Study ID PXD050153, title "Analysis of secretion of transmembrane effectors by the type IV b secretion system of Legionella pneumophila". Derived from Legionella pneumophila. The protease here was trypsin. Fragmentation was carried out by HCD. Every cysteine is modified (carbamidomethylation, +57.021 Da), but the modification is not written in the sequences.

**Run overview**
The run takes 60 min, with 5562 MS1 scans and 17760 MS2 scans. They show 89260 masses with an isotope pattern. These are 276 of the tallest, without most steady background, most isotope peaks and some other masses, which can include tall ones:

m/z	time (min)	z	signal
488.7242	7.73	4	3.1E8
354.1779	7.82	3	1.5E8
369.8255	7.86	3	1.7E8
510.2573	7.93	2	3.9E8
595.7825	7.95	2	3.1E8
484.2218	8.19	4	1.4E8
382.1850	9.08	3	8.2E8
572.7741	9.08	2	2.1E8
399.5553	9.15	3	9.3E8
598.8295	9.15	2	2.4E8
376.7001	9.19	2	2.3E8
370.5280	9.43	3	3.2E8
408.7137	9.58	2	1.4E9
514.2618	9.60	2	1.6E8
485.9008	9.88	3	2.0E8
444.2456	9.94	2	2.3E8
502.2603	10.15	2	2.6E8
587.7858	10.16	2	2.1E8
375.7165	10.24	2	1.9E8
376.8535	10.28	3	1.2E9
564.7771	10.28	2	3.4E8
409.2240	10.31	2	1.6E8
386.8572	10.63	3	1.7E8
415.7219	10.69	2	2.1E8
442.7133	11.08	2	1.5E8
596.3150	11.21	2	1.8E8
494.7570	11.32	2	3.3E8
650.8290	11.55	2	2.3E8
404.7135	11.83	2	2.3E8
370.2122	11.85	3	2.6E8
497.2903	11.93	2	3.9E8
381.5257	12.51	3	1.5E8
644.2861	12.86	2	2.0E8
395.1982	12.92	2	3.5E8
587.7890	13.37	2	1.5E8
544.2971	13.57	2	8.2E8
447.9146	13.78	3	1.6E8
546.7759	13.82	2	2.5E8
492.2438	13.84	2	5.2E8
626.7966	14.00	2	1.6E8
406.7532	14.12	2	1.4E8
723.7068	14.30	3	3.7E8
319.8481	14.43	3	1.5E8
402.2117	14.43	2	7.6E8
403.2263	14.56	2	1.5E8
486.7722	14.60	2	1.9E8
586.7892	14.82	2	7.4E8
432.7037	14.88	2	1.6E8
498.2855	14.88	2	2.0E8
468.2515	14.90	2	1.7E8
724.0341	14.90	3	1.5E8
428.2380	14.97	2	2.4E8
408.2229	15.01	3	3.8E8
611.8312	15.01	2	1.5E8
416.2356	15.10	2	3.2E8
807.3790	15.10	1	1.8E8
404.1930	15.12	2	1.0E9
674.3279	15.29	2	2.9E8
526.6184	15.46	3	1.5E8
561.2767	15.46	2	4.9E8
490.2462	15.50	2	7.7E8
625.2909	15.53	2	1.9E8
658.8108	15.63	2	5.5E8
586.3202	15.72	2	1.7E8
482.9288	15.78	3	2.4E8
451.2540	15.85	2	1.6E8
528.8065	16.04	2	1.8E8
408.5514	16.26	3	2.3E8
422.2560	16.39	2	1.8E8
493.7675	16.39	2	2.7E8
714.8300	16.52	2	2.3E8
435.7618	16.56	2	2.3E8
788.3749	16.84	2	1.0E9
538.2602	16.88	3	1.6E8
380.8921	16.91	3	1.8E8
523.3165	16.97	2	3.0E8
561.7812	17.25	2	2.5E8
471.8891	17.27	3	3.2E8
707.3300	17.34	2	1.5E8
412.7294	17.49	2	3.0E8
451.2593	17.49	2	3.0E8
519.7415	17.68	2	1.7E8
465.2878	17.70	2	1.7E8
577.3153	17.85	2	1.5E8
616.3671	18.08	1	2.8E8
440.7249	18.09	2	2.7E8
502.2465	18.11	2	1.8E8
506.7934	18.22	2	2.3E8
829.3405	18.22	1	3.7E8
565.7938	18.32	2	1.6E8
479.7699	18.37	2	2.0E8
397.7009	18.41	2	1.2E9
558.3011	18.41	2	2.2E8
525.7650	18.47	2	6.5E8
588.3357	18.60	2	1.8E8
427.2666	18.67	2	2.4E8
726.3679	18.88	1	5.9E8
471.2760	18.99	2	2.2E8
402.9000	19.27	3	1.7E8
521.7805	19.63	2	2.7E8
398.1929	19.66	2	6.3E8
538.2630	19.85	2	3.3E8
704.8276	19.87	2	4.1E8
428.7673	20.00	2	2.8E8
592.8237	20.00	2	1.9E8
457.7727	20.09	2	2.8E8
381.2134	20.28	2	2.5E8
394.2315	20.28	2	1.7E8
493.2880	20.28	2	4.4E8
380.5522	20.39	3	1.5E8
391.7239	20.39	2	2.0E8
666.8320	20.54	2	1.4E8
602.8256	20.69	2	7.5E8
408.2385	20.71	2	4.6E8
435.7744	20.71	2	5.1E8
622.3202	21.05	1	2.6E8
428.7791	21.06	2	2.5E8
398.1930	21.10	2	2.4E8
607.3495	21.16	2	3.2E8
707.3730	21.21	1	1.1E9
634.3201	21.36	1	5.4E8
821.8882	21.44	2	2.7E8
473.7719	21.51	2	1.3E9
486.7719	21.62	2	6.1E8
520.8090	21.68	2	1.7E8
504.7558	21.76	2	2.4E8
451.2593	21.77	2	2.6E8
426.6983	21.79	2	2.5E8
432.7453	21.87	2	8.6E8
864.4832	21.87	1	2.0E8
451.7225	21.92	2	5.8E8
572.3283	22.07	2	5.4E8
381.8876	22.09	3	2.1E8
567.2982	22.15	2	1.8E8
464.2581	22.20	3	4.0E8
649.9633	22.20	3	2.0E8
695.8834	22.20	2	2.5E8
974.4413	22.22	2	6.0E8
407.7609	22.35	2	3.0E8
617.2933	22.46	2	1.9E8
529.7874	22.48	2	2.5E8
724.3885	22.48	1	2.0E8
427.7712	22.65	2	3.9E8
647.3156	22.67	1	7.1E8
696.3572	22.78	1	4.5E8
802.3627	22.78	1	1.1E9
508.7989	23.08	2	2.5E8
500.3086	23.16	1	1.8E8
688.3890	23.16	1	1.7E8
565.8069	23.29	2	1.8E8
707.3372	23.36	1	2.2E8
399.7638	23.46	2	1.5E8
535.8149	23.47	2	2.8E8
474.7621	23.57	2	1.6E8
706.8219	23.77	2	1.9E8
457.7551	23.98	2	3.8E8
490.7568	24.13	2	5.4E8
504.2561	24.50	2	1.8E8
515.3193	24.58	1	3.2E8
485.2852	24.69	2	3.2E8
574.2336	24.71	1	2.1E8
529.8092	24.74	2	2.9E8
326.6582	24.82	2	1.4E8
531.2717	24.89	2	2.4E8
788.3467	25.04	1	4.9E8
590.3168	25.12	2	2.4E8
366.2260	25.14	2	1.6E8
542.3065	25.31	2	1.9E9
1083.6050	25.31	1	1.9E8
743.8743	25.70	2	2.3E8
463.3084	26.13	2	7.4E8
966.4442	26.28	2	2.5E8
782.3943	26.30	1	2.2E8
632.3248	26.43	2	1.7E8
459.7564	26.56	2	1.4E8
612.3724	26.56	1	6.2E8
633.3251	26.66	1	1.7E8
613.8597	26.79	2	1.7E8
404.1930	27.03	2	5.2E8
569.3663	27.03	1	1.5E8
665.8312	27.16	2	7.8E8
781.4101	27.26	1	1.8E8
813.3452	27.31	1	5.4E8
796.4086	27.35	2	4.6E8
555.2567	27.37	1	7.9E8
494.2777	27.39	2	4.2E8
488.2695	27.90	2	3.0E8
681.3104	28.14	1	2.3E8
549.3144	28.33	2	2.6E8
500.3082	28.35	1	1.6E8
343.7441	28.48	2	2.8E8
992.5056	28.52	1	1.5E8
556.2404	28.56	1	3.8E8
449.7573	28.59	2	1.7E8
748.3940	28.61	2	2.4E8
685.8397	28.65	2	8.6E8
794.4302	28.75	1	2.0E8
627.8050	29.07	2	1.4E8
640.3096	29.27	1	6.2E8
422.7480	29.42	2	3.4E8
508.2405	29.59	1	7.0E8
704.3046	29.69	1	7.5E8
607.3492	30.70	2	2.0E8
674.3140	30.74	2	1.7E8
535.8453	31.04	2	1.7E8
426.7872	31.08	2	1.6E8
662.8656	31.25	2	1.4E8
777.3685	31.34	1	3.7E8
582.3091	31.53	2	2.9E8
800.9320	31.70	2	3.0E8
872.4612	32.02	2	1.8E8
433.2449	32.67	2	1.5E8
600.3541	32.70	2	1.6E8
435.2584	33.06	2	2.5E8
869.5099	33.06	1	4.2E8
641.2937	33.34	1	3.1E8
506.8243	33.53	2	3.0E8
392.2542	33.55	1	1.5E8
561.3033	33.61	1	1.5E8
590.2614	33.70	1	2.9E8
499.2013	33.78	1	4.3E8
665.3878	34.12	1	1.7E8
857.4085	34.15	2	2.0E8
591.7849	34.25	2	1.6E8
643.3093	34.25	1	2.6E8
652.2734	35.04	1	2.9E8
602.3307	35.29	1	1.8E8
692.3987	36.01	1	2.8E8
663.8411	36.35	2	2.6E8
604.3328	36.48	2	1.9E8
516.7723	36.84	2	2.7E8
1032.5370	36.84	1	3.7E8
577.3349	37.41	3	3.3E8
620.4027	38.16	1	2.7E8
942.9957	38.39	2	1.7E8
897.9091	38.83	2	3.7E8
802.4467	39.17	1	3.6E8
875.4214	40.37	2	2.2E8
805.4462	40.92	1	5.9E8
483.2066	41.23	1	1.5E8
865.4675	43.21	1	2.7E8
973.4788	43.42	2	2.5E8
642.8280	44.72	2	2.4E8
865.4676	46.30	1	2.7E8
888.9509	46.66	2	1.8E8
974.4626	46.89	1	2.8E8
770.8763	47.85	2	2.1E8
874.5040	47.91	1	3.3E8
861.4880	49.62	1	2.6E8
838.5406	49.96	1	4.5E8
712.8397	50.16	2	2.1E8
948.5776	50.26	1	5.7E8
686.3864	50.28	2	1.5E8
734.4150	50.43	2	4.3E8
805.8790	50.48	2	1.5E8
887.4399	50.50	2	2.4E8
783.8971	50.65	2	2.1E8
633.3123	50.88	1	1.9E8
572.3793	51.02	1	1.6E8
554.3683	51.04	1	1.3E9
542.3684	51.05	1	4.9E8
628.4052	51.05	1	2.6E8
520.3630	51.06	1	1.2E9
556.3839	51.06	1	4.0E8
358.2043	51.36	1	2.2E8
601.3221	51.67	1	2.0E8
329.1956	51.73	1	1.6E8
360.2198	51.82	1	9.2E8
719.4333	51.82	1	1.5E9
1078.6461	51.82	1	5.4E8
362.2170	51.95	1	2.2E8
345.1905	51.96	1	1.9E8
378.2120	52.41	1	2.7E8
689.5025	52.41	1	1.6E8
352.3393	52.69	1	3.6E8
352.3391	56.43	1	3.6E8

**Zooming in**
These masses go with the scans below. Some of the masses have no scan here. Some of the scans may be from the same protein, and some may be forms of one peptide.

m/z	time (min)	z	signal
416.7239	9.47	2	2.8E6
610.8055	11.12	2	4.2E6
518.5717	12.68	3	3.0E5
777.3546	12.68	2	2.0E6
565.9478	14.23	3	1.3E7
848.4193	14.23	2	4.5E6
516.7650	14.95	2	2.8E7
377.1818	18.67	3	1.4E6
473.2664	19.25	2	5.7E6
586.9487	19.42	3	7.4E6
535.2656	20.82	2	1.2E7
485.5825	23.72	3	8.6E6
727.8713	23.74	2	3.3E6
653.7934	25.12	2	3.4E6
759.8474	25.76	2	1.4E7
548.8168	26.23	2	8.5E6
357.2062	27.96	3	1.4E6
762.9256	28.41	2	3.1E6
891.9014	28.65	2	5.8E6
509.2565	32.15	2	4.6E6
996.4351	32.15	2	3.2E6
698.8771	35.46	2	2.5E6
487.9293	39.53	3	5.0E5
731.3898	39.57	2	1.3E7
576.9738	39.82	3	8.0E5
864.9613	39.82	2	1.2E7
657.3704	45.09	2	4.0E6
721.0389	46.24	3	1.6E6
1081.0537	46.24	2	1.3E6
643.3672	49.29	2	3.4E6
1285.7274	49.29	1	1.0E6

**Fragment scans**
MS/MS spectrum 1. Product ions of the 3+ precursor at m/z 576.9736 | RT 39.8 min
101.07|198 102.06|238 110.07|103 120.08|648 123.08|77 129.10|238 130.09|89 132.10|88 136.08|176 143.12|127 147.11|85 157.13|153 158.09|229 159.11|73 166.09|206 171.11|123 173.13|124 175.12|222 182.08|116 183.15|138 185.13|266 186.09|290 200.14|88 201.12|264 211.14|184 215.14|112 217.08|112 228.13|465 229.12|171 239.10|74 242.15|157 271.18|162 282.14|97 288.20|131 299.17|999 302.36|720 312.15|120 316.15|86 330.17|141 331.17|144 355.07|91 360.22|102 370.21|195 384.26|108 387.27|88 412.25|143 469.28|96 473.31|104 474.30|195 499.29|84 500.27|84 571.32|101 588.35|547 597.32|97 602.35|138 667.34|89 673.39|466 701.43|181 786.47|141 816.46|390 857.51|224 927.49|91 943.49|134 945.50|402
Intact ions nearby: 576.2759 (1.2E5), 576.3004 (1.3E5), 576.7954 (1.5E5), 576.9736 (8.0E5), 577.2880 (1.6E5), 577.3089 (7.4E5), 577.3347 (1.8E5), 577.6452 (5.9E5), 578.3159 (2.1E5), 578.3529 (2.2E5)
Candidate: NAIAVSEVEDLNSVIR (0.99)
Source protein: Phospholipase (NCTC12000_00639, A0A378K5C4)
Fragment ions:
102.06: immonium E
158.09: a2+
175.12: y1+
186.09: b2+
271.18: a3+
282.14: b3-NH3+
288.20: y2+
299.17: b3+
316.15: VSE internal
370.21: b4+
387.27: y3+
469.28: b5+
474.30: y4+
571.32: y5-NH3+
588.35: y5+
667.34: b7-H2O+
701.43: y6+
816.46: y7+
927.49: y8-H2O+
945.50: y8+

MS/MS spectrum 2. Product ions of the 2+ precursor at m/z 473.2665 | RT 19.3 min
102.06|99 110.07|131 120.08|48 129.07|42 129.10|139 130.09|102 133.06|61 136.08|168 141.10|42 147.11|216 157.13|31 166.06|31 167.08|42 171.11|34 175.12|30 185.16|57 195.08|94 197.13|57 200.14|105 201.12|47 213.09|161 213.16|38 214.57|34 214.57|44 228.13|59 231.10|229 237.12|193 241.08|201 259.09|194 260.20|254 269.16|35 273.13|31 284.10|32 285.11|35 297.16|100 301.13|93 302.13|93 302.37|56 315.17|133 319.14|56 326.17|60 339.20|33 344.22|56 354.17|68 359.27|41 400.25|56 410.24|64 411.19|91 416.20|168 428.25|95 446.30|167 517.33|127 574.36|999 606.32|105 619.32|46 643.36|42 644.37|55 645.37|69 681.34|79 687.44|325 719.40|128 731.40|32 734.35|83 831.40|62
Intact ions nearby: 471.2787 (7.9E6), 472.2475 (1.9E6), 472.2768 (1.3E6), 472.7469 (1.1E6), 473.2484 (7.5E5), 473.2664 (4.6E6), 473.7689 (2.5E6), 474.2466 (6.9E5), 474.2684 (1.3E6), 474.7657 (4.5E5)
Candidate: EEIGASVIK (0.99)
Source protein: Biotin carboxylase (accC, A0A2S6F5U7)
Fragment ions:
102.06: a1+
129.07: GA internal
129.10: y1-H2O+
130.09: y1-NH3+
147.11: y1+
171.11: IG internal
185.16: VI-CO internal
213.16: VI internal
231.10: a2+
241.08: b2-H2O+
259.09: b2+
260.20: y2+
315.17: GASV internal
344.22: y7++
354.17: b3-H2O+
359.27: y3+
411.19: b4-H2O+
446.30: y4+
517.33: y5+
574.36: y6+
687.44: y7+

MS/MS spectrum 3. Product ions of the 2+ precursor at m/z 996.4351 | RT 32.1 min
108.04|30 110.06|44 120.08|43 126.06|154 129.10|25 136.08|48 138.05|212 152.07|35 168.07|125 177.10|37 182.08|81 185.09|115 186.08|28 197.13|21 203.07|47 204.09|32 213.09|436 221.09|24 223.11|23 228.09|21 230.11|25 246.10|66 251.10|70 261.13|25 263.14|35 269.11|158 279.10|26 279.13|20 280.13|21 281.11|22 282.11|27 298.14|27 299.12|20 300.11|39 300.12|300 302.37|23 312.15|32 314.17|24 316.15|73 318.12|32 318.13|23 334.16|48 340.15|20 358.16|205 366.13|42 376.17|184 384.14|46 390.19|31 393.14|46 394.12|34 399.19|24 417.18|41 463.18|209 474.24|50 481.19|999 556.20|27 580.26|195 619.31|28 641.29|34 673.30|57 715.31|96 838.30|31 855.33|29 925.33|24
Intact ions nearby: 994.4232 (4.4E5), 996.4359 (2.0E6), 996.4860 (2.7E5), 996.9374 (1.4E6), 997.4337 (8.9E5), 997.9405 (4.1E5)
Candidate: DYNYGNQSGQSVVVPDSY (0.99)
Source protein: SPOR domain-containing protein (JBJ86_07560, A0A2S6F6M3)
Fragment ions:
136.08: immonium Y
182.08: y1+
251.10: a2+
269.11: y2+
279.10: b2+
282.11: PDS-H2O internal
300.12: PDS internal
312.15: VPD internal
366.13: y3-H2O+
384.14: y3+
393.14: b3+
399.19: VPDS internal
463.18: y4-H2O+
481.19: y4+
556.20: b4+
580.26: y5+
838.30: b7-NH3+
855.33: b7+
925.33: b8-NH3+

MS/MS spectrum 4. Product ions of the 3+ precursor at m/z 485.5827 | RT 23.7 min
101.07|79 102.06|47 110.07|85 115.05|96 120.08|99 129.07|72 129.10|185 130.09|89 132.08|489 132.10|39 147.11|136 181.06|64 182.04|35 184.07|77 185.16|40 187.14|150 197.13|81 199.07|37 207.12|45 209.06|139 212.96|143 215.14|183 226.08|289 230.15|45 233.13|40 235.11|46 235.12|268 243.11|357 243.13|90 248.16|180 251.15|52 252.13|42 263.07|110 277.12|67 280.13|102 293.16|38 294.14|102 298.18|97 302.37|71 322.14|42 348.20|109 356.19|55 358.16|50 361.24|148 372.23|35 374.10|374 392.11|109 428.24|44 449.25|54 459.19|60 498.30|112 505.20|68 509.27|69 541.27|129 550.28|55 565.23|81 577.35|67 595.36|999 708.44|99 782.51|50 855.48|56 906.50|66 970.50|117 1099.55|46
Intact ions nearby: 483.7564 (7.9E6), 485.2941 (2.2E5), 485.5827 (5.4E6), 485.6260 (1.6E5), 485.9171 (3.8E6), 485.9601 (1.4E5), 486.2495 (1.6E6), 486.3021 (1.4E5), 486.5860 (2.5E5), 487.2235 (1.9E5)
Candidate: NQIEDM(+15.99)IPHITK (0.99)
Source protein: Phospholipase (NCTC12000_00639, A0A378K5C4)
Fragment ions:
101.07: immonium Q
102.06: immonium E
110.07: immonium H
129.10: y1-H2O+
130.09: y1-NH3+
147.11: y1+
187.14: IT-CO internal
197.13: IT-H2O internal
207.12: PH-CO internal
215.14: IT internal
226.08: b2-NH3+
230.15: y2-H2O+
235.12: PH internal
243.11: b2+
243.13: IE internal
248.16: y2+
251.15: HI internal
263.07: DM(+15.99) internal
298.18: y5++
348.20: IPH internal
356.19: b3+
358.16: IED internal
361.24: y3+
374.10: EDM(+15.99)-H2O internal
392.11: EDM(+15.99) internal
428.24: y7++
449.25: PHIT internal
498.30: y4+
505.20: IEDM(+15.99) internal
541.27: y9-H2O++
550.28: y9++
577.35: y5-H2O+
595.36: y5+
708.44: y6+
855.48: y7+
906.50: y8-CH4SO+
970.50: y8+
1099.55: y9+

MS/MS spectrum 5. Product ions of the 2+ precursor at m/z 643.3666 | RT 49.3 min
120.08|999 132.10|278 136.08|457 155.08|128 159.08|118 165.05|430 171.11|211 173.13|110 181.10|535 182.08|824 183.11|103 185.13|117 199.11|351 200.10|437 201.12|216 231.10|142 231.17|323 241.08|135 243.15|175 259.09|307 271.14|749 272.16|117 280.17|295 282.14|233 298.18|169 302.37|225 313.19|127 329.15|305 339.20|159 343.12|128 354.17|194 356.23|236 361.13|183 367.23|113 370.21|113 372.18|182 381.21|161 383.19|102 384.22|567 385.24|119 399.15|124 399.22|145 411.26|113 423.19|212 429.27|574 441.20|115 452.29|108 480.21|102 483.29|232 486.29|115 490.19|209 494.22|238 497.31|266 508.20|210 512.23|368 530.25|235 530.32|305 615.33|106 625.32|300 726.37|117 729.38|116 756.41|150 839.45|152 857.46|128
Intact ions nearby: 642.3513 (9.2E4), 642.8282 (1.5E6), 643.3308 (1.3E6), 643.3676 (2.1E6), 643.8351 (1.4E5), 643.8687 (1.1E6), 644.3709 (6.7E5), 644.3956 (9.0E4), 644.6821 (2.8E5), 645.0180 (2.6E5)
Candidate: EELSAIITPTVL (0.99)
Source protein: Phospholipase (NCTC12000_00639, A0A378K5C4)
Fragment ions:
132.10: y1+
231.10: a2+
231.17: y2+
241.08: b2-H2O+
259.09: b2+
272.16: LSA internal
280.17: PTV-H2O internal
298.18: PTV internal
354.17: b3-H2O+
372.18: b3+
385.24: LSAI internal
399.22: TPTV internal
411.26: y4-H2O+
429.27: y4+
441.20: b4-H2O+
512.23: b5-H2O+
530.25: b5+
530.32: y5+
625.32: b6-H2O+
756.41: b7+
839.45: b8-H2O+
857.46: b8+

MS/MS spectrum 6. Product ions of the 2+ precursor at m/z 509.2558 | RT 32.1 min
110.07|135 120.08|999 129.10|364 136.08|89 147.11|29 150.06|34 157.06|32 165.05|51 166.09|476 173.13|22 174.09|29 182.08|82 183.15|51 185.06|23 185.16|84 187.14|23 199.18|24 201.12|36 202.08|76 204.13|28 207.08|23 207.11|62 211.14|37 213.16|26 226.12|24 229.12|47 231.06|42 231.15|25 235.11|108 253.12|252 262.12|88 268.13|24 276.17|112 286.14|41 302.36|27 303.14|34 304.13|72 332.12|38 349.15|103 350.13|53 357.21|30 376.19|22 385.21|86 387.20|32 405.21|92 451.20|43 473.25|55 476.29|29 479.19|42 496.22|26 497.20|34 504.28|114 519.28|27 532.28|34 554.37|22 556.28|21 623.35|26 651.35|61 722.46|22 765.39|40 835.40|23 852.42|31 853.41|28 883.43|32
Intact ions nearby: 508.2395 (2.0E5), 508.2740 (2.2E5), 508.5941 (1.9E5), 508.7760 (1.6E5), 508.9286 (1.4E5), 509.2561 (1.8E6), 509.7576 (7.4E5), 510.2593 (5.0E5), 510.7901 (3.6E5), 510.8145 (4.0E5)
Candidate: FKEVFNSF (0.99)
Source protein: Phospholipase (NCTC12000_00639, A0A378K5C4)
Fragment ions:
120.08: immonium F
166.09: y1+
174.09: NS-CO internal
201.12: EV-CO internal
202.08: NS internal
229.12: EV internal
235.11: y2-H2O+
253.12: y2+
262.12: FN internal
276.17: b2+
349.15: y3-H2O+
350.13: y3-NH3+
357.21: KEV internal
376.19: EVF internal
387.20: b3-H2O+
405.21: b3+
476.29: a4+
496.22: y4-H2O+
497.20: y4-NH3+
504.28: b4+
623.35: a5+
651.35: b5+
765.39: b6+
835.40: b7-NH3+
852.42: b7+
853.41: y7-NH3+

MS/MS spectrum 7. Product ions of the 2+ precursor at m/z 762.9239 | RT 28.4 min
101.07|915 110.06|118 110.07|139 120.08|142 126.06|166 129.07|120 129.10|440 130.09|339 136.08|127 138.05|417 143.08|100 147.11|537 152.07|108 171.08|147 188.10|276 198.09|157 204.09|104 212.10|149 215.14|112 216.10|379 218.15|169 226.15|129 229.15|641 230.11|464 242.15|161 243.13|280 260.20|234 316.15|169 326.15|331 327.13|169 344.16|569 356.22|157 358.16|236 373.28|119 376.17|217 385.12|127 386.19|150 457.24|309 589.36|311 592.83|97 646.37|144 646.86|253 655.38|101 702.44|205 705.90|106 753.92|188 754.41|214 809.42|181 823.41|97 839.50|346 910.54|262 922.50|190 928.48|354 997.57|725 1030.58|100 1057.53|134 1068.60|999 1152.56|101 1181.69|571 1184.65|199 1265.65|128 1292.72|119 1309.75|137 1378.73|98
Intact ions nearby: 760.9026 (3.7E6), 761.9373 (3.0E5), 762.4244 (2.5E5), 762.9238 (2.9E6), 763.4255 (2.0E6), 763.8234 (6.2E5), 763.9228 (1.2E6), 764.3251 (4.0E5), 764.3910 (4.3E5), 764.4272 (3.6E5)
Candidate: NTQLASAHISELLK (0.99)
Source protein: DUF4381 domain-containing protein (JBJ86_04015, A0AAN5PHX7)
Fragment ions:
101.07: immonium Q
110.07: immonium H
129.10: y1-H2O+
130.09: y1-NH3+
147.11: y1+
188.10: a2+
198.09: b2-H2O+
212.10: TQ-H2O internal
215.14: EL-CO internal
216.10: b2+
230.11: TQ internal
242.15: QL internal
243.13: EL internal
260.20: y2+
326.15: b3-H2O+
327.13: b3-NH3+
344.16: b3+
356.22: ELL internal
373.28: y3+
457.24: b4+
589.36: y5+
646.37: y12-H2O++
646.86: y12-NH3++
655.38: y12++
702.44: y6+
705.90: y13++
753.92: precursor-H2O++
754.41: precursor-NH3++
823.41: b8+
839.50: y7+
910.54: y8+
997.57: y9+
1068.60: y10+
1152.56: b11+
1181.69: y11+
1265.65: b12+
1292.72: y12-NH3+
1309.75: y12+
1378.73: b13+

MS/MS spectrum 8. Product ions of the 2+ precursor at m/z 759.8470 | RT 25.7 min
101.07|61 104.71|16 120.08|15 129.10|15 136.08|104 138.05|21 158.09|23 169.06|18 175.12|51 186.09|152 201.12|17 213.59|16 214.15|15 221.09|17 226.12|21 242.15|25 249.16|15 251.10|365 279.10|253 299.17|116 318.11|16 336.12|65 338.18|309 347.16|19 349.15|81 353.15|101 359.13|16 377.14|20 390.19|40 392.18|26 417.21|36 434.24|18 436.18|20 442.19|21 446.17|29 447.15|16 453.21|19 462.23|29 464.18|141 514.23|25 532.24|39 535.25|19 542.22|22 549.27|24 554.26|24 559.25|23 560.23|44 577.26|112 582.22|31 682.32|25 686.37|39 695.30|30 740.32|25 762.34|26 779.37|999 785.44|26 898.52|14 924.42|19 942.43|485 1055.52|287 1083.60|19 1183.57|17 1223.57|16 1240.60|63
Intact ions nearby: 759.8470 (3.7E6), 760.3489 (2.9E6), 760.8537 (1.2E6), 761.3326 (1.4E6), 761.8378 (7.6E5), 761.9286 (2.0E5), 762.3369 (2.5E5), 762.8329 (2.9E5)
Candidate: DYGQLYPQTDYR (0.99)
Source protein: SPOR domain-containing protein (JBJ86_07560, A0A2S6F6M3)
Fragment ions:
101.07: immonium Q
136.08: immonium Y
158.09: y1-NH3+
175.12: y1+
186.09: GQ internal
214.15: QL-CO internal
221.09: YG internal
226.12: PQ internal
242.15: QL internal
251.10: a2+
279.10: b2+
299.17: GQL internal
318.11: b3-H2O+
336.12: b3+
338.18: y2+
349.15: YGQ internal
390.19: y6++
436.18: y3-NH3+
442.19: PQTD internal
446.17: b4-H2O+
447.15: b4-NH3+
453.21: y3+
462.23: YGQL internal
464.18: b4+
549.27: a5+
554.26: y4+
559.25: b5-H2O+
560.23: b5-NH3+
577.26: b5+
682.32: y5+
740.32: b6+
762.34: y6-NH3+
779.37: y6+
924.42: y7-H2O+
942.43: y7+
1055.52: y8+
1183.57: y9+
1223.57: y10-NH3+
1240.60: y10+

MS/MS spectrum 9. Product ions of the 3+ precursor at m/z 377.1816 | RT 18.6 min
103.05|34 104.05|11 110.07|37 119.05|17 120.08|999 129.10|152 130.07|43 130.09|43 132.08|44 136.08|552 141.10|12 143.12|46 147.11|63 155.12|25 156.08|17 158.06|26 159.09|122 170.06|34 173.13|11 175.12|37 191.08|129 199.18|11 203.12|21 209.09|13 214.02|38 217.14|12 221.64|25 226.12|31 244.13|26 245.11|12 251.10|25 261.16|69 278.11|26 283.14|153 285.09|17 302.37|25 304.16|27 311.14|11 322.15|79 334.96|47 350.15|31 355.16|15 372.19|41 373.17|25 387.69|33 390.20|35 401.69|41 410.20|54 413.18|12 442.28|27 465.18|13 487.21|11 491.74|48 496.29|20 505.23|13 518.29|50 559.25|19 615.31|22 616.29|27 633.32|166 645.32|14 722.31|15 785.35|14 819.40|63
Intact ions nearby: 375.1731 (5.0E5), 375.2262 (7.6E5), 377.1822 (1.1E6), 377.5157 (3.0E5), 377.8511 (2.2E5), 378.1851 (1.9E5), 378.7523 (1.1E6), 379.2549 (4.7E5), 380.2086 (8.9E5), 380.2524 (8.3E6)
Candidate: FYWDKENK (0.99)
Source protein: Phospholipase (NCTC12000_00639, A0A378K5C4)
Fragment ions:
120.08: immonium F
129.10: y1-H2O+
130.09: y1-NH3+
136.08: immonium Y
147.11: y1+
159.09: immonium W
244.13: y2-NH3+
261.16: y2+
283.14: a2+
311.14: b2+
322.15: YW-CO internal
350.15: YW internal
372.19: y3-H2O+
373.17: y3-NH3+
390.20: y3+
401.69: y6-NH3++
410.20: y6++
465.18: YWD internal
487.21: DKEN internal
491.74: y7++
518.29: y4+
559.25: WDKE internal
615.31: y5-H2O+
616.29: y5-NH3+
633.32: y5+
819.40: y6+

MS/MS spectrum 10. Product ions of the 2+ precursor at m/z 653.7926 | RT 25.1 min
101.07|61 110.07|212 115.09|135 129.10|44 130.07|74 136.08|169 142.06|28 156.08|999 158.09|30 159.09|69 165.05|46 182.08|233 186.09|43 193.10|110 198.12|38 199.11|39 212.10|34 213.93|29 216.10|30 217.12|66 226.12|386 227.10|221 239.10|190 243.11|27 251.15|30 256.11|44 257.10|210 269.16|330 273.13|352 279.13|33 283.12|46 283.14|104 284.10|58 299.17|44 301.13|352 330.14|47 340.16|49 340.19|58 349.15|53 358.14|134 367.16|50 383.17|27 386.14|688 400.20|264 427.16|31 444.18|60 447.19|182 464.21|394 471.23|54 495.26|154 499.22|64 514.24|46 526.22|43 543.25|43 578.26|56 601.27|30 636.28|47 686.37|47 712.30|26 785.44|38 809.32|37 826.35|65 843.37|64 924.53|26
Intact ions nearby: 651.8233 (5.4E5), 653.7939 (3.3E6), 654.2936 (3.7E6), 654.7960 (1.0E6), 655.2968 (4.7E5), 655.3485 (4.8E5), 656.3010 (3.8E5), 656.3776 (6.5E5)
Candidate: NWVNSQNPQGY (0.99)
Source protein: SPOR domain-containing protein (JBJ86_07560, A0A2S6F6M3)
Fragment ions:
101.07: immonium Q
136.08: immonium Y
159.09: immonium W
182.08: y1+
239.10: y2+
273.13: a2+
283.12: b2-H2O+
283.14: PQG internal
284.10: b2-NH3+
301.13: b2+
330.14: NSQ internal
340.16: QNP internal
349.15: y3-H2O+
367.16: y3+
383.17: b3-NH3+
400.20: b3+
444.18: NSQN internal
447.19: y4-NH3+
464.21: y4+
514.24: b4+
578.26: y5+
601.27: b5+
712.30: b6-NH3+
826.35: b7-NH3+
843.37: b7+

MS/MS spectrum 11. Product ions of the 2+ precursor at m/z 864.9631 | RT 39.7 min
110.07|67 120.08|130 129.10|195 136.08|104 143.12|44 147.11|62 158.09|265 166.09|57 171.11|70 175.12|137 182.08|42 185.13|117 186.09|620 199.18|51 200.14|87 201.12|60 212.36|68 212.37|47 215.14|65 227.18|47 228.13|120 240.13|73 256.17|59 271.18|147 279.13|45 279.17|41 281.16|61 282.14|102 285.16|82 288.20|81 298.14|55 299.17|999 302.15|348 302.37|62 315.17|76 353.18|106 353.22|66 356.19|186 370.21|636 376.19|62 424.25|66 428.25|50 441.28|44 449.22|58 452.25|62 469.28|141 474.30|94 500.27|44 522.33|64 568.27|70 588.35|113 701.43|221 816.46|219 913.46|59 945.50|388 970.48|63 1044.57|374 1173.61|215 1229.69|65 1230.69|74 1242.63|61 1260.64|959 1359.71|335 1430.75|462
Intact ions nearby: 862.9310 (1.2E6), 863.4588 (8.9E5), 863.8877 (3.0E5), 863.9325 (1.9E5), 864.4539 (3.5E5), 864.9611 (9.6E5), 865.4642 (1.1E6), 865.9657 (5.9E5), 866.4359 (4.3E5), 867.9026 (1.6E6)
The same neutral mass as scan 1, in a different charge state and at about the same time. Shared peaks include scan 1's b5+, y1+, y2+, y4+, y5+, y6+, y7+ and y8+.
Candidate: NAIAVSEVEDLNSVIR (0.99)
Source protein: Phospholipase (NCTC12000_00639, A0A378K5C4)
Fragment ions:
143.12: AV-CO internal
158.09: a2+
171.11: AV internal
175.12: y1+
185.13: AI internal
186.09: b2+
200.14: LN-CO internal
228.13: LN internal
256.17: AIA internal
271.18: a3+
281.16: b3-H2O+
282.14: b3-NH3+
288.20: y2+
299.17: b3+
315.17: LNS internal
353.18: b4-NH3+
370.21: b4+
441.28: a5+
452.25: b5-NH3+
469.28: b5+
474.30: y4+
588.35: y5+
701.43: y6+
816.46: y7+
913.46: b9+
945.50: y8+
1044.57: y9+
1173.61: y10+
1242.63: y11-H2O+
1260.64: y11+
1359.71: y12+
1430.75: y13+

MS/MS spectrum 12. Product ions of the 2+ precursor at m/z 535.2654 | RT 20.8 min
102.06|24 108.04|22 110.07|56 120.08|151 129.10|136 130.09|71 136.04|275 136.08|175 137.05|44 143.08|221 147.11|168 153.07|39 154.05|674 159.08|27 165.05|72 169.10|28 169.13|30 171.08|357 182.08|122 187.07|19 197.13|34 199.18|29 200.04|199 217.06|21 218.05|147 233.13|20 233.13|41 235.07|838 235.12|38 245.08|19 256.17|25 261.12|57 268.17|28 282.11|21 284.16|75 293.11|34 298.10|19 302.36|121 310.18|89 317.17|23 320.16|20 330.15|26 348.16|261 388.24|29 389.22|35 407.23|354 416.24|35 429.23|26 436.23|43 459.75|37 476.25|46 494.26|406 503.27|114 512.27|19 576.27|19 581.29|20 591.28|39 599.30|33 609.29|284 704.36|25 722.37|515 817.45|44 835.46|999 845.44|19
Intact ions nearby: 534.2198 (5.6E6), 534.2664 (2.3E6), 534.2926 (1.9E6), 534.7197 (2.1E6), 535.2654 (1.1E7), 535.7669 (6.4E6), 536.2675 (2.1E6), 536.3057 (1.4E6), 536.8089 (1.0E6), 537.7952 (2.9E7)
Candidate: SM(+15.99)LLDSPYK (0.99)
Source protein: DUF4381 domain-containing protein (JBJ86_04015, A0AAN5PHX7)
Fragment ions:
129.10: y1-H2O+
130.09: y1-NH3+
136.08: immonium Y
147.11: y1+
171.08: b2-CH4SO+
217.06: b2-H2O+
233.13: PY-CO internal
235.07: b2+
261.12: PY internal
284.16: b3-CH4SO+
310.18: y2+
320.16: a3+
330.15: b3-H2O+
348.16: b3+
389.22: y3-H2O+
407.23: y3+
429.23: LLDS internal
476.25: y4-H2O+
494.26: y4+
503.27: precursor-CH4SO++
512.27: b5-CH4SO+
576.27: b5+
591.28: y5-H2O+
599.30: b6-CH4SO+
609.29: y5+
704.36: y6-H2O+
722.37: y6+
817.45: y7-H2O+
835.46: y7+

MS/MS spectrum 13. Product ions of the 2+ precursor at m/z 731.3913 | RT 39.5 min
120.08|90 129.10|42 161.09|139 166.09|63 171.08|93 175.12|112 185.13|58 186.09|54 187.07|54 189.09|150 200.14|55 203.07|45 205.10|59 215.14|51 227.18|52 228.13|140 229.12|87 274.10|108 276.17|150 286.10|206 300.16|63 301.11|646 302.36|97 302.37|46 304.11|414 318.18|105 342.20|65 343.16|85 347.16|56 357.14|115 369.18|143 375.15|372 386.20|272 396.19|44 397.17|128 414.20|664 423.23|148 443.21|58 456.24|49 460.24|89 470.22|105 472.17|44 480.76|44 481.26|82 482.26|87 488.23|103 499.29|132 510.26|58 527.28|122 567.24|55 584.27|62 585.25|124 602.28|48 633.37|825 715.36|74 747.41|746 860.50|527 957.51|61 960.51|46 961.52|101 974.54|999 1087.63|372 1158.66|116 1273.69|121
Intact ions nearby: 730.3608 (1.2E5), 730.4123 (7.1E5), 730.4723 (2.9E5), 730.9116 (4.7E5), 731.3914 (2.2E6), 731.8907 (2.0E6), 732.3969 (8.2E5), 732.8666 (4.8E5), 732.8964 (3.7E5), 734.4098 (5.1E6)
Candidate: TSDALNLNPLFTR (0.99)
Source protein: DUF4381 domain-containing protein (JBJ86_04015, A0AAN5PHX7)
Fragment ions:
120.08: immonium F
161.09: a2+
171.08: b2-H2O+
175.12: y1+
185.13: AL internal
187.07: DA internal
189.09: b2+
200.14: LN-CO internal
203.07: SD internal
228.13: LN internal
274.10: SDA internal
276.17: y2+
286.10: b3-H2O+
300.16: DAL internal
304.11: b3+
347.16: a4+
357.14: b4-H2O+
375.15: b4+
414.20: DALN internal
423.23: y3+
460.24: a5+
470.22: b5-H2O+
488.23: b5+
584.27: b6-H2O+
585.25: b6-NH3+
602.28: b6+
633.37: y5+
715.36: b7+
747.41: y6+
860.50: y7+
957.51: y8-NH3+
974.54: y8+
1087.63: y9+
1158.66: y10+
1273.69: y11+

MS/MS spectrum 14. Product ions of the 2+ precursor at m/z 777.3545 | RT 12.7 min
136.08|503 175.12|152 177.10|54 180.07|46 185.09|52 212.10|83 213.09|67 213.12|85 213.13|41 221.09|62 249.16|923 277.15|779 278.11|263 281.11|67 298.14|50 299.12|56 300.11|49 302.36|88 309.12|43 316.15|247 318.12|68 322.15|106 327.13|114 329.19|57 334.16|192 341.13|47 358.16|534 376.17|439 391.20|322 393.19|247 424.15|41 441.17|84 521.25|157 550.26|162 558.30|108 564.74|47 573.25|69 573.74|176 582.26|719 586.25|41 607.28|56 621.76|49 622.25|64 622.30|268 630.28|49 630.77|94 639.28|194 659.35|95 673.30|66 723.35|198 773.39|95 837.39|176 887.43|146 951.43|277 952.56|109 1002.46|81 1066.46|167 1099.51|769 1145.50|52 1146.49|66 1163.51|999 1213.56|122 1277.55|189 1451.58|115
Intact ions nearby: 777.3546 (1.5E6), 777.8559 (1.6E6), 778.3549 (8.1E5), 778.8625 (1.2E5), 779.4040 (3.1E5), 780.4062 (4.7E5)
Candidate: LYNPDNNTTQAM(+15.99)R (0.99)
Source protein: Aspartyl/glutamyl-tRNA(Asn/Gln) amidotransferase subunit B (gatB, Q5ZUQ6)
Fragment ions:
136.08: immonium Y
175.12: y1+
185.09: PD-CO internal
212.10: NP internal
213.09: PD internal
249.16: a2+
277.15: b2+
278.11: YN internal
322.15: y2+
327.13: NPD internal
329.19: y3-CH4SO+
391.20: b3+
393.19: y3+
441.17: NPDN internal
521.25: y4+
550.26: y10-CH4SO++
558.30: y5-CH4SO+
573.25: y10-H2O++
573.74: y10-NH3++
582.26: y10++
586.25: b5-NH3+
607.28: y11-CH4SO++
622.30: y5+
630.28: y11-H2O++
630.77: y11-NH3++
639.28: y11++
659.35: y6-CH4SO+
723.35: y6+
773.39: y7-CH4SO+
837.39: y7+
887.43: y8-CH4SO+
951.43: y8+
1002.46: y9-CH4SO+
1066.46: y9+
1099.51: y10-CH4SO+
1145.50: y10-H2O+
1146.49: y10-NH3+
1163.51: y10+
1213.56: y11-CH4SO+
1277.55: y11+

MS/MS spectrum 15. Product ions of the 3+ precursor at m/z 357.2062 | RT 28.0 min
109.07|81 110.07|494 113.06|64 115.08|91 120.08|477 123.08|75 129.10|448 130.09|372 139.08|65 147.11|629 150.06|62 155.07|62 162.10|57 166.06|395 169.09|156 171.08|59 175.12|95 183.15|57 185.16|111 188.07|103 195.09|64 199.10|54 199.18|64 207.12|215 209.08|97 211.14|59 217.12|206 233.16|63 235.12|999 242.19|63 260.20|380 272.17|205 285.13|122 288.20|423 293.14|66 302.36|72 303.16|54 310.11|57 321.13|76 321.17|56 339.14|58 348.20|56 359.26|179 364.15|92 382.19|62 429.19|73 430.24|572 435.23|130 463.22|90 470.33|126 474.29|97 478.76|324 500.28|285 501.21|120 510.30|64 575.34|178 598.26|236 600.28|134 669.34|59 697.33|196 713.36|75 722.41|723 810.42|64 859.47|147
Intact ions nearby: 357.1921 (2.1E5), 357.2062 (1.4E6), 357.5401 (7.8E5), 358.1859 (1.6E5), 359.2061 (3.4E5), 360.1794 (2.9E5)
Candidate: IPHFTDVLK (0.99)
Source protein: Glycerophosphodiester phosphodiesterase (ugpQ, A0A378K7V3)
Fragment ions:
110.07: immonium H
120.08: immonium F
129.10: y1-H2O+
130.09: y1-NH3+
147.11: y1+
183.15: a2+
207.12: PH-CO internal
211.14: b2+
235.12: PH internal
242.19: y2-H2O+
260.20: y2+
285.13: HF internal
348.20: b3+
359.26: y3+
364.15: FTD internal
382.19: PHF internal
430.24: y7++
463.22: FTDV internal
474.29: y4+
478.76: y8++
501.21: HFTD internal
575.34: y5+
598.26: PHFTD internal
697.33: PHFTDV internal
722.41: y6+
810.42: b7+
859.47: y7+

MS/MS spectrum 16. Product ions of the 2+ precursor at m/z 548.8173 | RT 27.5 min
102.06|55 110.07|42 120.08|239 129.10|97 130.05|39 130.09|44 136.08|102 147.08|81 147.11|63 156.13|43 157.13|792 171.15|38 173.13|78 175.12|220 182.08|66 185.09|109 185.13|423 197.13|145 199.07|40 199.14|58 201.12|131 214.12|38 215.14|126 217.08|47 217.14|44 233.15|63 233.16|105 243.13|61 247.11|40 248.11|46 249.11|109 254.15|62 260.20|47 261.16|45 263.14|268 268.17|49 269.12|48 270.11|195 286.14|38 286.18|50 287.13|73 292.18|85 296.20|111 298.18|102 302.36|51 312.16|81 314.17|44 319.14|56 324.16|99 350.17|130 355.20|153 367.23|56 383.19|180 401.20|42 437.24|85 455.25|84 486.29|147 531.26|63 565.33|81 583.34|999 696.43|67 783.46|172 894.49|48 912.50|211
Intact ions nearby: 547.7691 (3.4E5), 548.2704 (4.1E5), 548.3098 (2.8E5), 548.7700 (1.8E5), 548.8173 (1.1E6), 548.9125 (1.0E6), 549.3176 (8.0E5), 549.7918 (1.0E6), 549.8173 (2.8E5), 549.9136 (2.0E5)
Candidate: ALESLPPEIK (0.99)
Source protein: SPOR domain-containing protein (JBJ86_07560, A0A2S6F6M3)
Fragment ions:
102.06: immonium E
129.10: y1-H2O+
130.09: y1-NH3+
147.11: y1+
157.13: a2+
173.13: SL-CO internal
185.13: b2+
199.07: ES-H2O internal
201.12: SL internal
215.14: LE-CO internal
217.08: ES internal
243.13: LE internal
260.20: y2+
286.18: a3+
292.18: y5++
298.18: SLP internal
314.17: b3+
324.16: PPE internal
383.19: b4-H2O+
401.20: b4+
437.24: LPPE internal
486.29: y4+
565.33: y5-H2O+
583.34: y5+
696.43: y6+
783.46: y7+
894.49: y8-H2O+
912.50: y8+

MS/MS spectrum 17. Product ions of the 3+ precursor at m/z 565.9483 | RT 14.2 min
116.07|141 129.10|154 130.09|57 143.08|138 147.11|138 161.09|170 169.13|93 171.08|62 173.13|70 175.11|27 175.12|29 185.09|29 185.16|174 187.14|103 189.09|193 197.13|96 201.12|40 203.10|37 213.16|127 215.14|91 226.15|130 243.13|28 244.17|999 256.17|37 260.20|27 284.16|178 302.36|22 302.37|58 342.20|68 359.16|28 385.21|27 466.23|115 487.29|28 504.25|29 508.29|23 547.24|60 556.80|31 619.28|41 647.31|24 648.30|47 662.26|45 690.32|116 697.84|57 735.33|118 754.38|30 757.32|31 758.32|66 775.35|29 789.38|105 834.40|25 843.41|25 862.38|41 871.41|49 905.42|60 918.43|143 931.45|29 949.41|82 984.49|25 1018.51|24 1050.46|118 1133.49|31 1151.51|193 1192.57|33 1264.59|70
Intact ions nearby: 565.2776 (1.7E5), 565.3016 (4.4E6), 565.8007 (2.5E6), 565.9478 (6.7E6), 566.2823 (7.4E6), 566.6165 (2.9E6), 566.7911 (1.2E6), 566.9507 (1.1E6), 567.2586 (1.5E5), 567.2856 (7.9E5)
Candidate: STITTSSLDSTDKDPK (0.99)
Source protein: Inclusion membrane protein A (JBJ86_05480, A0AAN5PIM6)
Fragment ions:
129.10: y1-H2O+
130.09: y1-NH3+
147.11: y1+
161.09: a2+
171.08: b2-H2O+
189.09: b2+
226.15: y2-H2O+
244.17: y2+
284.16: b3-H2O+
359.16: DKD internal
385.21: b4-H2O+
487.29: y4+
647.31: y12++
697.84: y13++
754.38: y14++
905.42: y8+
1018.51: y9+
1192.57: y11+

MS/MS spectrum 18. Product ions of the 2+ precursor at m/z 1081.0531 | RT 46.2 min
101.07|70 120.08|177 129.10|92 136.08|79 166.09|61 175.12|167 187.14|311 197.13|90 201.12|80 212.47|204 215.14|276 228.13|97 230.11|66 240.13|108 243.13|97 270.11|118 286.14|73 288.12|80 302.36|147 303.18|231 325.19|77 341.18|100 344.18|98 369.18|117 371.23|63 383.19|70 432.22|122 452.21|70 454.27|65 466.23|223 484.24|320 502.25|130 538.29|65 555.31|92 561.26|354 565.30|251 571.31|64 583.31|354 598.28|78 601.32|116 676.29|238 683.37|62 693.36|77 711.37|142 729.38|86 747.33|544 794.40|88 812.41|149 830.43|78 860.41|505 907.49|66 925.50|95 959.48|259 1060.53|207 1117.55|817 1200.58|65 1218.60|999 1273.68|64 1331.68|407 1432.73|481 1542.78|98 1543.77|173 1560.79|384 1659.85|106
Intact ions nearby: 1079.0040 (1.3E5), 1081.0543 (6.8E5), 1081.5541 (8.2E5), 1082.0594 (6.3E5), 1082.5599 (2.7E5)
Candidate: TLEGTVQTLTGTVIADEEQR (0.99)
Source protein: Inclusion membrane protein A (JBJ86_05480, A0AAN5PIM6)
Fragment ions:
101.07: immonium Q
175.12: y1+
187.14: a2+
197.13: b2-H2O+
201.12: TV internal
215.14: b2+
228.13: VQ internal
230.11: QT internal
243.13: LE internal
270.11: EGT-H2O internal
288.12: EGT internal
303.18: y2+
344.18: b3+
371.23: GTVI internal
383.19: b4-H2O+
432.22: y3+
484.24: b5-H2O+
502.25: b5+
561.26: y4+
583.31: b6-H2O+
601.32: b6+
676.29: y5+
711.37: b7-H2O+
729.38: b7+
747.33: y6+
812.41: b8-H2O+
830.43: b8+
860.41: y7+
925.50: b9-H2O+
959.48: y8+
1060.53: y9+
1117.55: y10+
1200.58: y11-H2O+
1218.60: y11+
1331.68: y12+
1432.73: y13+
1542.78: y14-H2O+
1543.77: y14-NH3+
1560.79: y14+
1659.85: y15+

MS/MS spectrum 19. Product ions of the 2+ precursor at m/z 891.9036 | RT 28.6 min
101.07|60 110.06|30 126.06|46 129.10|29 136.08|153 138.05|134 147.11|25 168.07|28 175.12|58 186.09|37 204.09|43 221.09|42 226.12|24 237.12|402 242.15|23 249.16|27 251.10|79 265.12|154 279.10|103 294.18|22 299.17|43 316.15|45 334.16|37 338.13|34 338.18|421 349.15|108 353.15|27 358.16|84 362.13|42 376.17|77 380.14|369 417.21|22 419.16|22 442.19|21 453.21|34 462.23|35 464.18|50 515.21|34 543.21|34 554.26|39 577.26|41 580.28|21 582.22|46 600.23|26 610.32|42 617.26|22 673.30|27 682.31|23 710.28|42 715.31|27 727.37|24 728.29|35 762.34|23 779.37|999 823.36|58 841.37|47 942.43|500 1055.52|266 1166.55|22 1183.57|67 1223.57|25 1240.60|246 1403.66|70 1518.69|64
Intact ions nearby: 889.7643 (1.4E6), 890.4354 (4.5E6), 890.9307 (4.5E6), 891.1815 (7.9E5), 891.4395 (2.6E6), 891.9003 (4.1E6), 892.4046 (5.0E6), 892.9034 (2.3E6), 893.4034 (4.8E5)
Compared with scan 8, the neutral mass is about 264.11 Da heavier. Recurring here: that scan's y3+, y4+, y5+, y6+, y7+, y8+, y9+ and y10+. Shifted by that mass: scan 8's b2+ to 543.21 (b4+ here), b3+ to 600.23 (b5+ here), b4+ to 728.29 (b6+ here), b5+ to 841.37 (b7+ here).
Candidate: TYDYGQLYPQTDYR (0.99)
Source protein: SPOR domain-containing protein (JBJ86_07560, A0A2S6F6M3)
Fragment ions:
101.07: immonium Q
136.08: immonium Y
175.12: y1+
186.09: GQ internal
221.09: YG internal
226.12: PQ internal
237.12: a2+
242.15: QL internal
251.10: YD-CO internal
265.12: b2+
279.10: YD internal
299.17: GQL internal
338.18: y2+
349.15: YGQ internal
362.13: b3-H2O+
380.14: b3+
442.19: PQTD internal
453.21: y3+
462.23: YGQL internal
464.18: DYGQ internal
515.21: a4+
543.21: b4+
554.26: y4+
582.22: b5-H2O+
600.23: b5+
682.31: y5+
710.28: b6-H2O+
728.29: b6+
762.34: y6-NH3+
779.37: y6+
823.36: b7-H2O+
841.37: b7+
942.43: y7+
1055.52: y8+
1166.55: y9-NH3+
1183.57: y9+
1223.57: y10-NH3+
1240.60: y10+
1403.66: y11+
1518.69: y12+

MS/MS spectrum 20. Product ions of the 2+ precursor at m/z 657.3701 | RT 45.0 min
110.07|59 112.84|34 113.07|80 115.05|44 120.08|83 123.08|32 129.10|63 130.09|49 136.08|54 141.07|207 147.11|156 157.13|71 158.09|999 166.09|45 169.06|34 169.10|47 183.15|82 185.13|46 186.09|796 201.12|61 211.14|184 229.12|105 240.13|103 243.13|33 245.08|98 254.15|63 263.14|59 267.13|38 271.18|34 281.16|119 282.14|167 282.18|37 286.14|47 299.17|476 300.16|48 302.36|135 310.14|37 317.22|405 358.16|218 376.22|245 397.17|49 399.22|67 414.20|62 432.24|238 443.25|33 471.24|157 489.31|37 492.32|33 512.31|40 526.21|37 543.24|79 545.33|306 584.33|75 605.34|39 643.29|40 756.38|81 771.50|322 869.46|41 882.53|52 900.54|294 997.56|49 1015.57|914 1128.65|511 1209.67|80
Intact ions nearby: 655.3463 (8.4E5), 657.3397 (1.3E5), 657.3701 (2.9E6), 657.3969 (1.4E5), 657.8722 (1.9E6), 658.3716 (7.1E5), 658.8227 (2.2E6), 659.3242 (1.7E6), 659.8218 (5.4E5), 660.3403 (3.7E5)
Candidate: NALDEIIIDGIK (0.99)
Source protein: Biotin carboxylase (accC, A0A2S6F5U7)
Fragment ions:
129.10: y1-H2O+
130.09: y1-NH3+
147.11: y1+
157.13: AL-CO internal
158.09: a2+
169.06: b2-NH3+
185.13: AL internal
186.09: b2+
201.12: LD-CO internal
229.12: LD internal
243.13: EI internal
245.08: DE internal
271.18: a3+
281.16: b3-H2O+
282.14: b3-NH3+
286.14: IDG internal
299.17: b3+
300.16: ALD internal
317.22: y3+
358.16: LDE internal
397.17: b4-NH3+
399.22: IIDG internal
414.20: b4+
432.24: y4+
471.24: LDEI internal
526.21: b5-NH3+
543.24: b5+
545.33: y5+
771.50: y7+
882.53: y8-H2O+
900.54: y8+
997.56: y9-H2O+
1015.57: y9+
1128.65: y10+

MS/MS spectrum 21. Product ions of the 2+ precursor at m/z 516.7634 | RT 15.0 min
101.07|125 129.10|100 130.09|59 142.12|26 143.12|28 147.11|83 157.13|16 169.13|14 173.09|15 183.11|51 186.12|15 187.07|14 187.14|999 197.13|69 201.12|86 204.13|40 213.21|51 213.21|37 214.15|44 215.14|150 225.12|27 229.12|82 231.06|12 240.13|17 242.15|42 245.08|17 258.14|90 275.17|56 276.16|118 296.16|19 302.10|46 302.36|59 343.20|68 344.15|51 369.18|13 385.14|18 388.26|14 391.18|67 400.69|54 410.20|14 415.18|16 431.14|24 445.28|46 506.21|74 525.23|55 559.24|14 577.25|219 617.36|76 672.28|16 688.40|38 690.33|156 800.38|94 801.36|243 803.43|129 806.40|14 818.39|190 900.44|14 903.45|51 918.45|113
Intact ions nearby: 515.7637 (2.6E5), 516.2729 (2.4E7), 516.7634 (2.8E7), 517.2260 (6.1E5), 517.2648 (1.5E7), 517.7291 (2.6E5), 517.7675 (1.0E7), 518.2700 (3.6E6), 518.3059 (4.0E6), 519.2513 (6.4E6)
Candidate: TIQIADDEK (0.99)
Source protein: SPOR domain-containing protein (JBJ86_07560, A0A2S6F6M3)
Fragment ions:
101.07: immonium Q
129.10: y1-H2O+
130.09: y1-NH3+
147.11: y1+
187.07: AD internal
187.14: a2+
197.13: b2-H2O+
214.15: IQ-CO internal
215.14: b2+
231.06: DD internal
242.15: IQ internal
245.08: DE internal
258.14: y2-H2O+
276.16: y2+
302.10: ADD internal
343.20: b3+
391.18: y3+
400.69: y7-H2O++
415.18: IADD internal
431.14: ADDE internal
506.21: y4+
559.24: y5-H2O+
577.25: y5+
690.33: y6+
800.38: y7-H2O+
801.36: y7-NH3+
818.39: y7+

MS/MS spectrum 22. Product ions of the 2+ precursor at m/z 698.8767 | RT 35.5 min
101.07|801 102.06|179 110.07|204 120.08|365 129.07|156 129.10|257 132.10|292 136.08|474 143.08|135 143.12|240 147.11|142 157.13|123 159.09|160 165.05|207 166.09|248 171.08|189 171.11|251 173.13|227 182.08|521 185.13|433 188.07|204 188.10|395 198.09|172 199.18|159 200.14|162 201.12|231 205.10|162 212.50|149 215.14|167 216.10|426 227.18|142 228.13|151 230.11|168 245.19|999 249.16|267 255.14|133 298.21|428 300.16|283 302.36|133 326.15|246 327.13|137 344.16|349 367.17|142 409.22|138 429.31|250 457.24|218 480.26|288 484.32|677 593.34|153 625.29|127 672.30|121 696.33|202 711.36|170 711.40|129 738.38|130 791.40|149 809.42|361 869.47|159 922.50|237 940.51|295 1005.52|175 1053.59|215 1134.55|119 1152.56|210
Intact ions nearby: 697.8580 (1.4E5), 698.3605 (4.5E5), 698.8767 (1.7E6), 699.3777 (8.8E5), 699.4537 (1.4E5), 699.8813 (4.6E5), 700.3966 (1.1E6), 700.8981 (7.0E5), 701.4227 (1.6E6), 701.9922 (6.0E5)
Compared with scan 7, the neutral mass is about 128.09 Da lighter. The peaks in common include that scan's b2+, b3+, b4+ and b11+. Moved by the same mass: that scan's y2+ to 132.10 (y1+ here), y3+ to 245.19 (y2+ here), y7+ to 711.40 (y6+ here), y9+ to 869.47 (y8+ here), y10+ to 940.51 (y9+ here).
Candidate: NTQLASAHISELL (0.99)
Source protein: DUF4381 domain-containing protein (JBJ86_04015, A0AAN5PHX7)
Fragment ions:
101.07: immonium Q
102.06: immonium E
110.07: immonium H
132.10: y1+
188.10: a2+
198.09: b2-H2O+
216.10: b2+
227.18: y2-H2O+
230.11: ASA internal
245.19: y2+
326.15: b3-H2O+
327.13: b3-NH3+
344.16: b3+
367.17: ASAH internal
409.22: SAHI internal
457.24: b4+
711.40: y6+
869.47: y8+
922.50: y9-H2O+
940.51: y9+
1005.52: b10-H2O+
1053.59: y10+
1134.55: b11-H2O+
1152.56: b11+

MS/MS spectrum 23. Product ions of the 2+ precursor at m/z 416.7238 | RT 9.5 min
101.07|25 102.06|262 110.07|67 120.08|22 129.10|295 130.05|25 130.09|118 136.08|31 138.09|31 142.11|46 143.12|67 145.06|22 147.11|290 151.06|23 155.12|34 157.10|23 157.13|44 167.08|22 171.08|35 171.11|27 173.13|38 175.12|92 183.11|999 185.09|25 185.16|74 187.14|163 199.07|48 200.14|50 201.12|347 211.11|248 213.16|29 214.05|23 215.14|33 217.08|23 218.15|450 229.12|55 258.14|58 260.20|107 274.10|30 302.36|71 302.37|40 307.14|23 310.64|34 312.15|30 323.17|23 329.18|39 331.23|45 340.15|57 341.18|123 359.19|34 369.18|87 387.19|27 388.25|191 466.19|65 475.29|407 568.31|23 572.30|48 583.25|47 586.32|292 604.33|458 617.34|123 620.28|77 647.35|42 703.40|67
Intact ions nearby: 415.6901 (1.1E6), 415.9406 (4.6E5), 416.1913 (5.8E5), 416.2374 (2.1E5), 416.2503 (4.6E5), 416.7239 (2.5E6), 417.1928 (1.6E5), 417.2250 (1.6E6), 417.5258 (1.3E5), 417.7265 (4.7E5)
Candidate: EVESGIAK (0.99)
Source protein: Phospholipase (NCTC12000_00639, A0A378K5C4)
Fragment ions:
102.06: a1+
129.10: y1-H2O+
130.09: y1-NH3+
143.12: GI-CO internal
145.06: SG internal
147.11: y1+
171.11: GI internal
199.07: ES-H2O internal
200.14: y2-H2O+
201.12: a2+
211.11: b2-H2O+
217.08: ES internal
218.15: y2+
229.12: b2+
258.14: SGI internal
274.10: ESG internal
329.18: SGIA internal
331.23: y3+
340.15: b3-H2O+
387.19: ESGI internal
388.25: y4+
475.29: y5+
586.32: y6-H2O+
604.33: y6+
703.40: y7+

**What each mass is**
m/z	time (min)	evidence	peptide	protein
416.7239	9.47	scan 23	EVESGIAK	Phospholipase (A0A378K5C4)
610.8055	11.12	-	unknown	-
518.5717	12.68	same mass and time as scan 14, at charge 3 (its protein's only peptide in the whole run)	LYNPDNNTTQAM(+15.99)R	gatB (rests on one peptide)
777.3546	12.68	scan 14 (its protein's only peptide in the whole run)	LYNPDNNTTQAM(+15.99)R	gatB (rests on one peptide)
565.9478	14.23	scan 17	STITTSSLDSTDKDPK	Inclusion membrane protein A (A0AAN5PIM6)
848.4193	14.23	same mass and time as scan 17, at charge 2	STITTSSLDSTDKDPK	Inclusion membrane protein A (A0AAN5PIM6)
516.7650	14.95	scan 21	TIQIADDEK	SPOR domain-containing protein (A0A2S6F6M3)
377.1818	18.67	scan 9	FYWDKENK	Phospholipase (A0A378K5C4)
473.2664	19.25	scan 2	EEIGASVIK	accC
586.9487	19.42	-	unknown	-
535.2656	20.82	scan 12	SM(+15.99)LLDSPYK	DUF4381 domain-containing protein (A0AAN5PHX7)
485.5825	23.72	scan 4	NQIEDM(+15.99)IPHITK	Phospholipase (A0A378K5C4)
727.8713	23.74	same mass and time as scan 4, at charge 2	NQIEDM(+15.99)IPHITK	Phospholipase (A0A378K5C4)
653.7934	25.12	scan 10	NWVNSQNPQGY	SPOR domain-containing protein (A0A2S6F6M3)
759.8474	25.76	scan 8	DYGQLYPQTDYR	SPOR domain-containing protein (A0A2S6F6M3)
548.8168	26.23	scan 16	ALESLPPEIK	SPOR domain-containing protein (A0A2S6F6M3)
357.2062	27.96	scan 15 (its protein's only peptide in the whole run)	IPHFTDVLK	ugpQ (rests on one peptide)
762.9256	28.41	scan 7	NTQLASAHISELLK	DUF4381 domain-containing protein (A0AAN5PHX7)
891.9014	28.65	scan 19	TYDYGQLYPQTDYR	SPOR domain-containing protein (A0A2S6F6M3)
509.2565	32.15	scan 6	FKEVFNSF	Phospholipase (A0A378K5C4)
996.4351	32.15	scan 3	DYNYGNQSGQSVVVPDSY	SPOR domain-containing protein (A0A2S6F6M3)
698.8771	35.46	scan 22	NTQLASAHISELL	DUF4381 domain-containing protein (A0AAN5PHX7)
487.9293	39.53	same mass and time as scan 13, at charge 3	TSDALNLNPLFTR	DUF4381 domain-containing protein (A0AAN5PHX7)
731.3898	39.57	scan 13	TSDALNLNPLFTR	DUF4381 domain-containing protein (A0AAN5PHX7)
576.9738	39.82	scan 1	NAIAVSEVEDLNSVIR	Phospholipase (A0A378K5C4)
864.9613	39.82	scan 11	NAIAVSEVEDLNSVIR	Phospholipase (A0A378K5C4)
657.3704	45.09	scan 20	NALDEIIIDGIK	accC
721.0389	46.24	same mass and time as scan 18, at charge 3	TLEGTVQTLTGTVIADEEQR	Inclusion membrane protein A (A0AAN5PIM6)
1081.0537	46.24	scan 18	TLEGTVQTLTGTVIADEEQR	Inclusion membrane protein A (A0AAN5PIM6)
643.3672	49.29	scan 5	EELSAIITPTVL	Phospholipase (A0A378K5C4)
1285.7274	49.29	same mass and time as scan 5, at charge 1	EELSAIITPTVL	Phospholipase (A0A378K5C4)

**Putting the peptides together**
- Scans 1, 4, 5, 6, 9, 11 and 23: 6 peptides of Phospholipase (NCTC12000_00639, A0A378K5C4). These scans cover residues 103-110, 113-128, 133-140, 249-260, 331-342 and 355-362 of its 423 residues.
- Scans 2 and 20: 2 peptides of Biotin carboxylase (accC, A0A2S6F5U7). These scans cover residues 254-262 and 404-415 of its 447 residues.
- Scans 3, 8, 10, 16, 19 and 21: 6 peptides of SPOR domain-containing protein (JBJ86_07560, A0A2S6F6M3). These scans cover residues 36-49, 52-69, 86-105 and 151-160 of its 177 residues.
- Scans 7, 12, 13 and 22: 4 peptides of DUF4381 domain-containing protein (JBJ86_04015, A0AAN5PHX7). These scans cover residues 75-88 and 126-147 of its 161 residues.
- Scans 17 and 18: 2 peptides of Inclusion membrane protein A (JBJ86_05480, A0AAN5PIM6). These scans cover residues 18-33 and 287-306 of its 425 residues.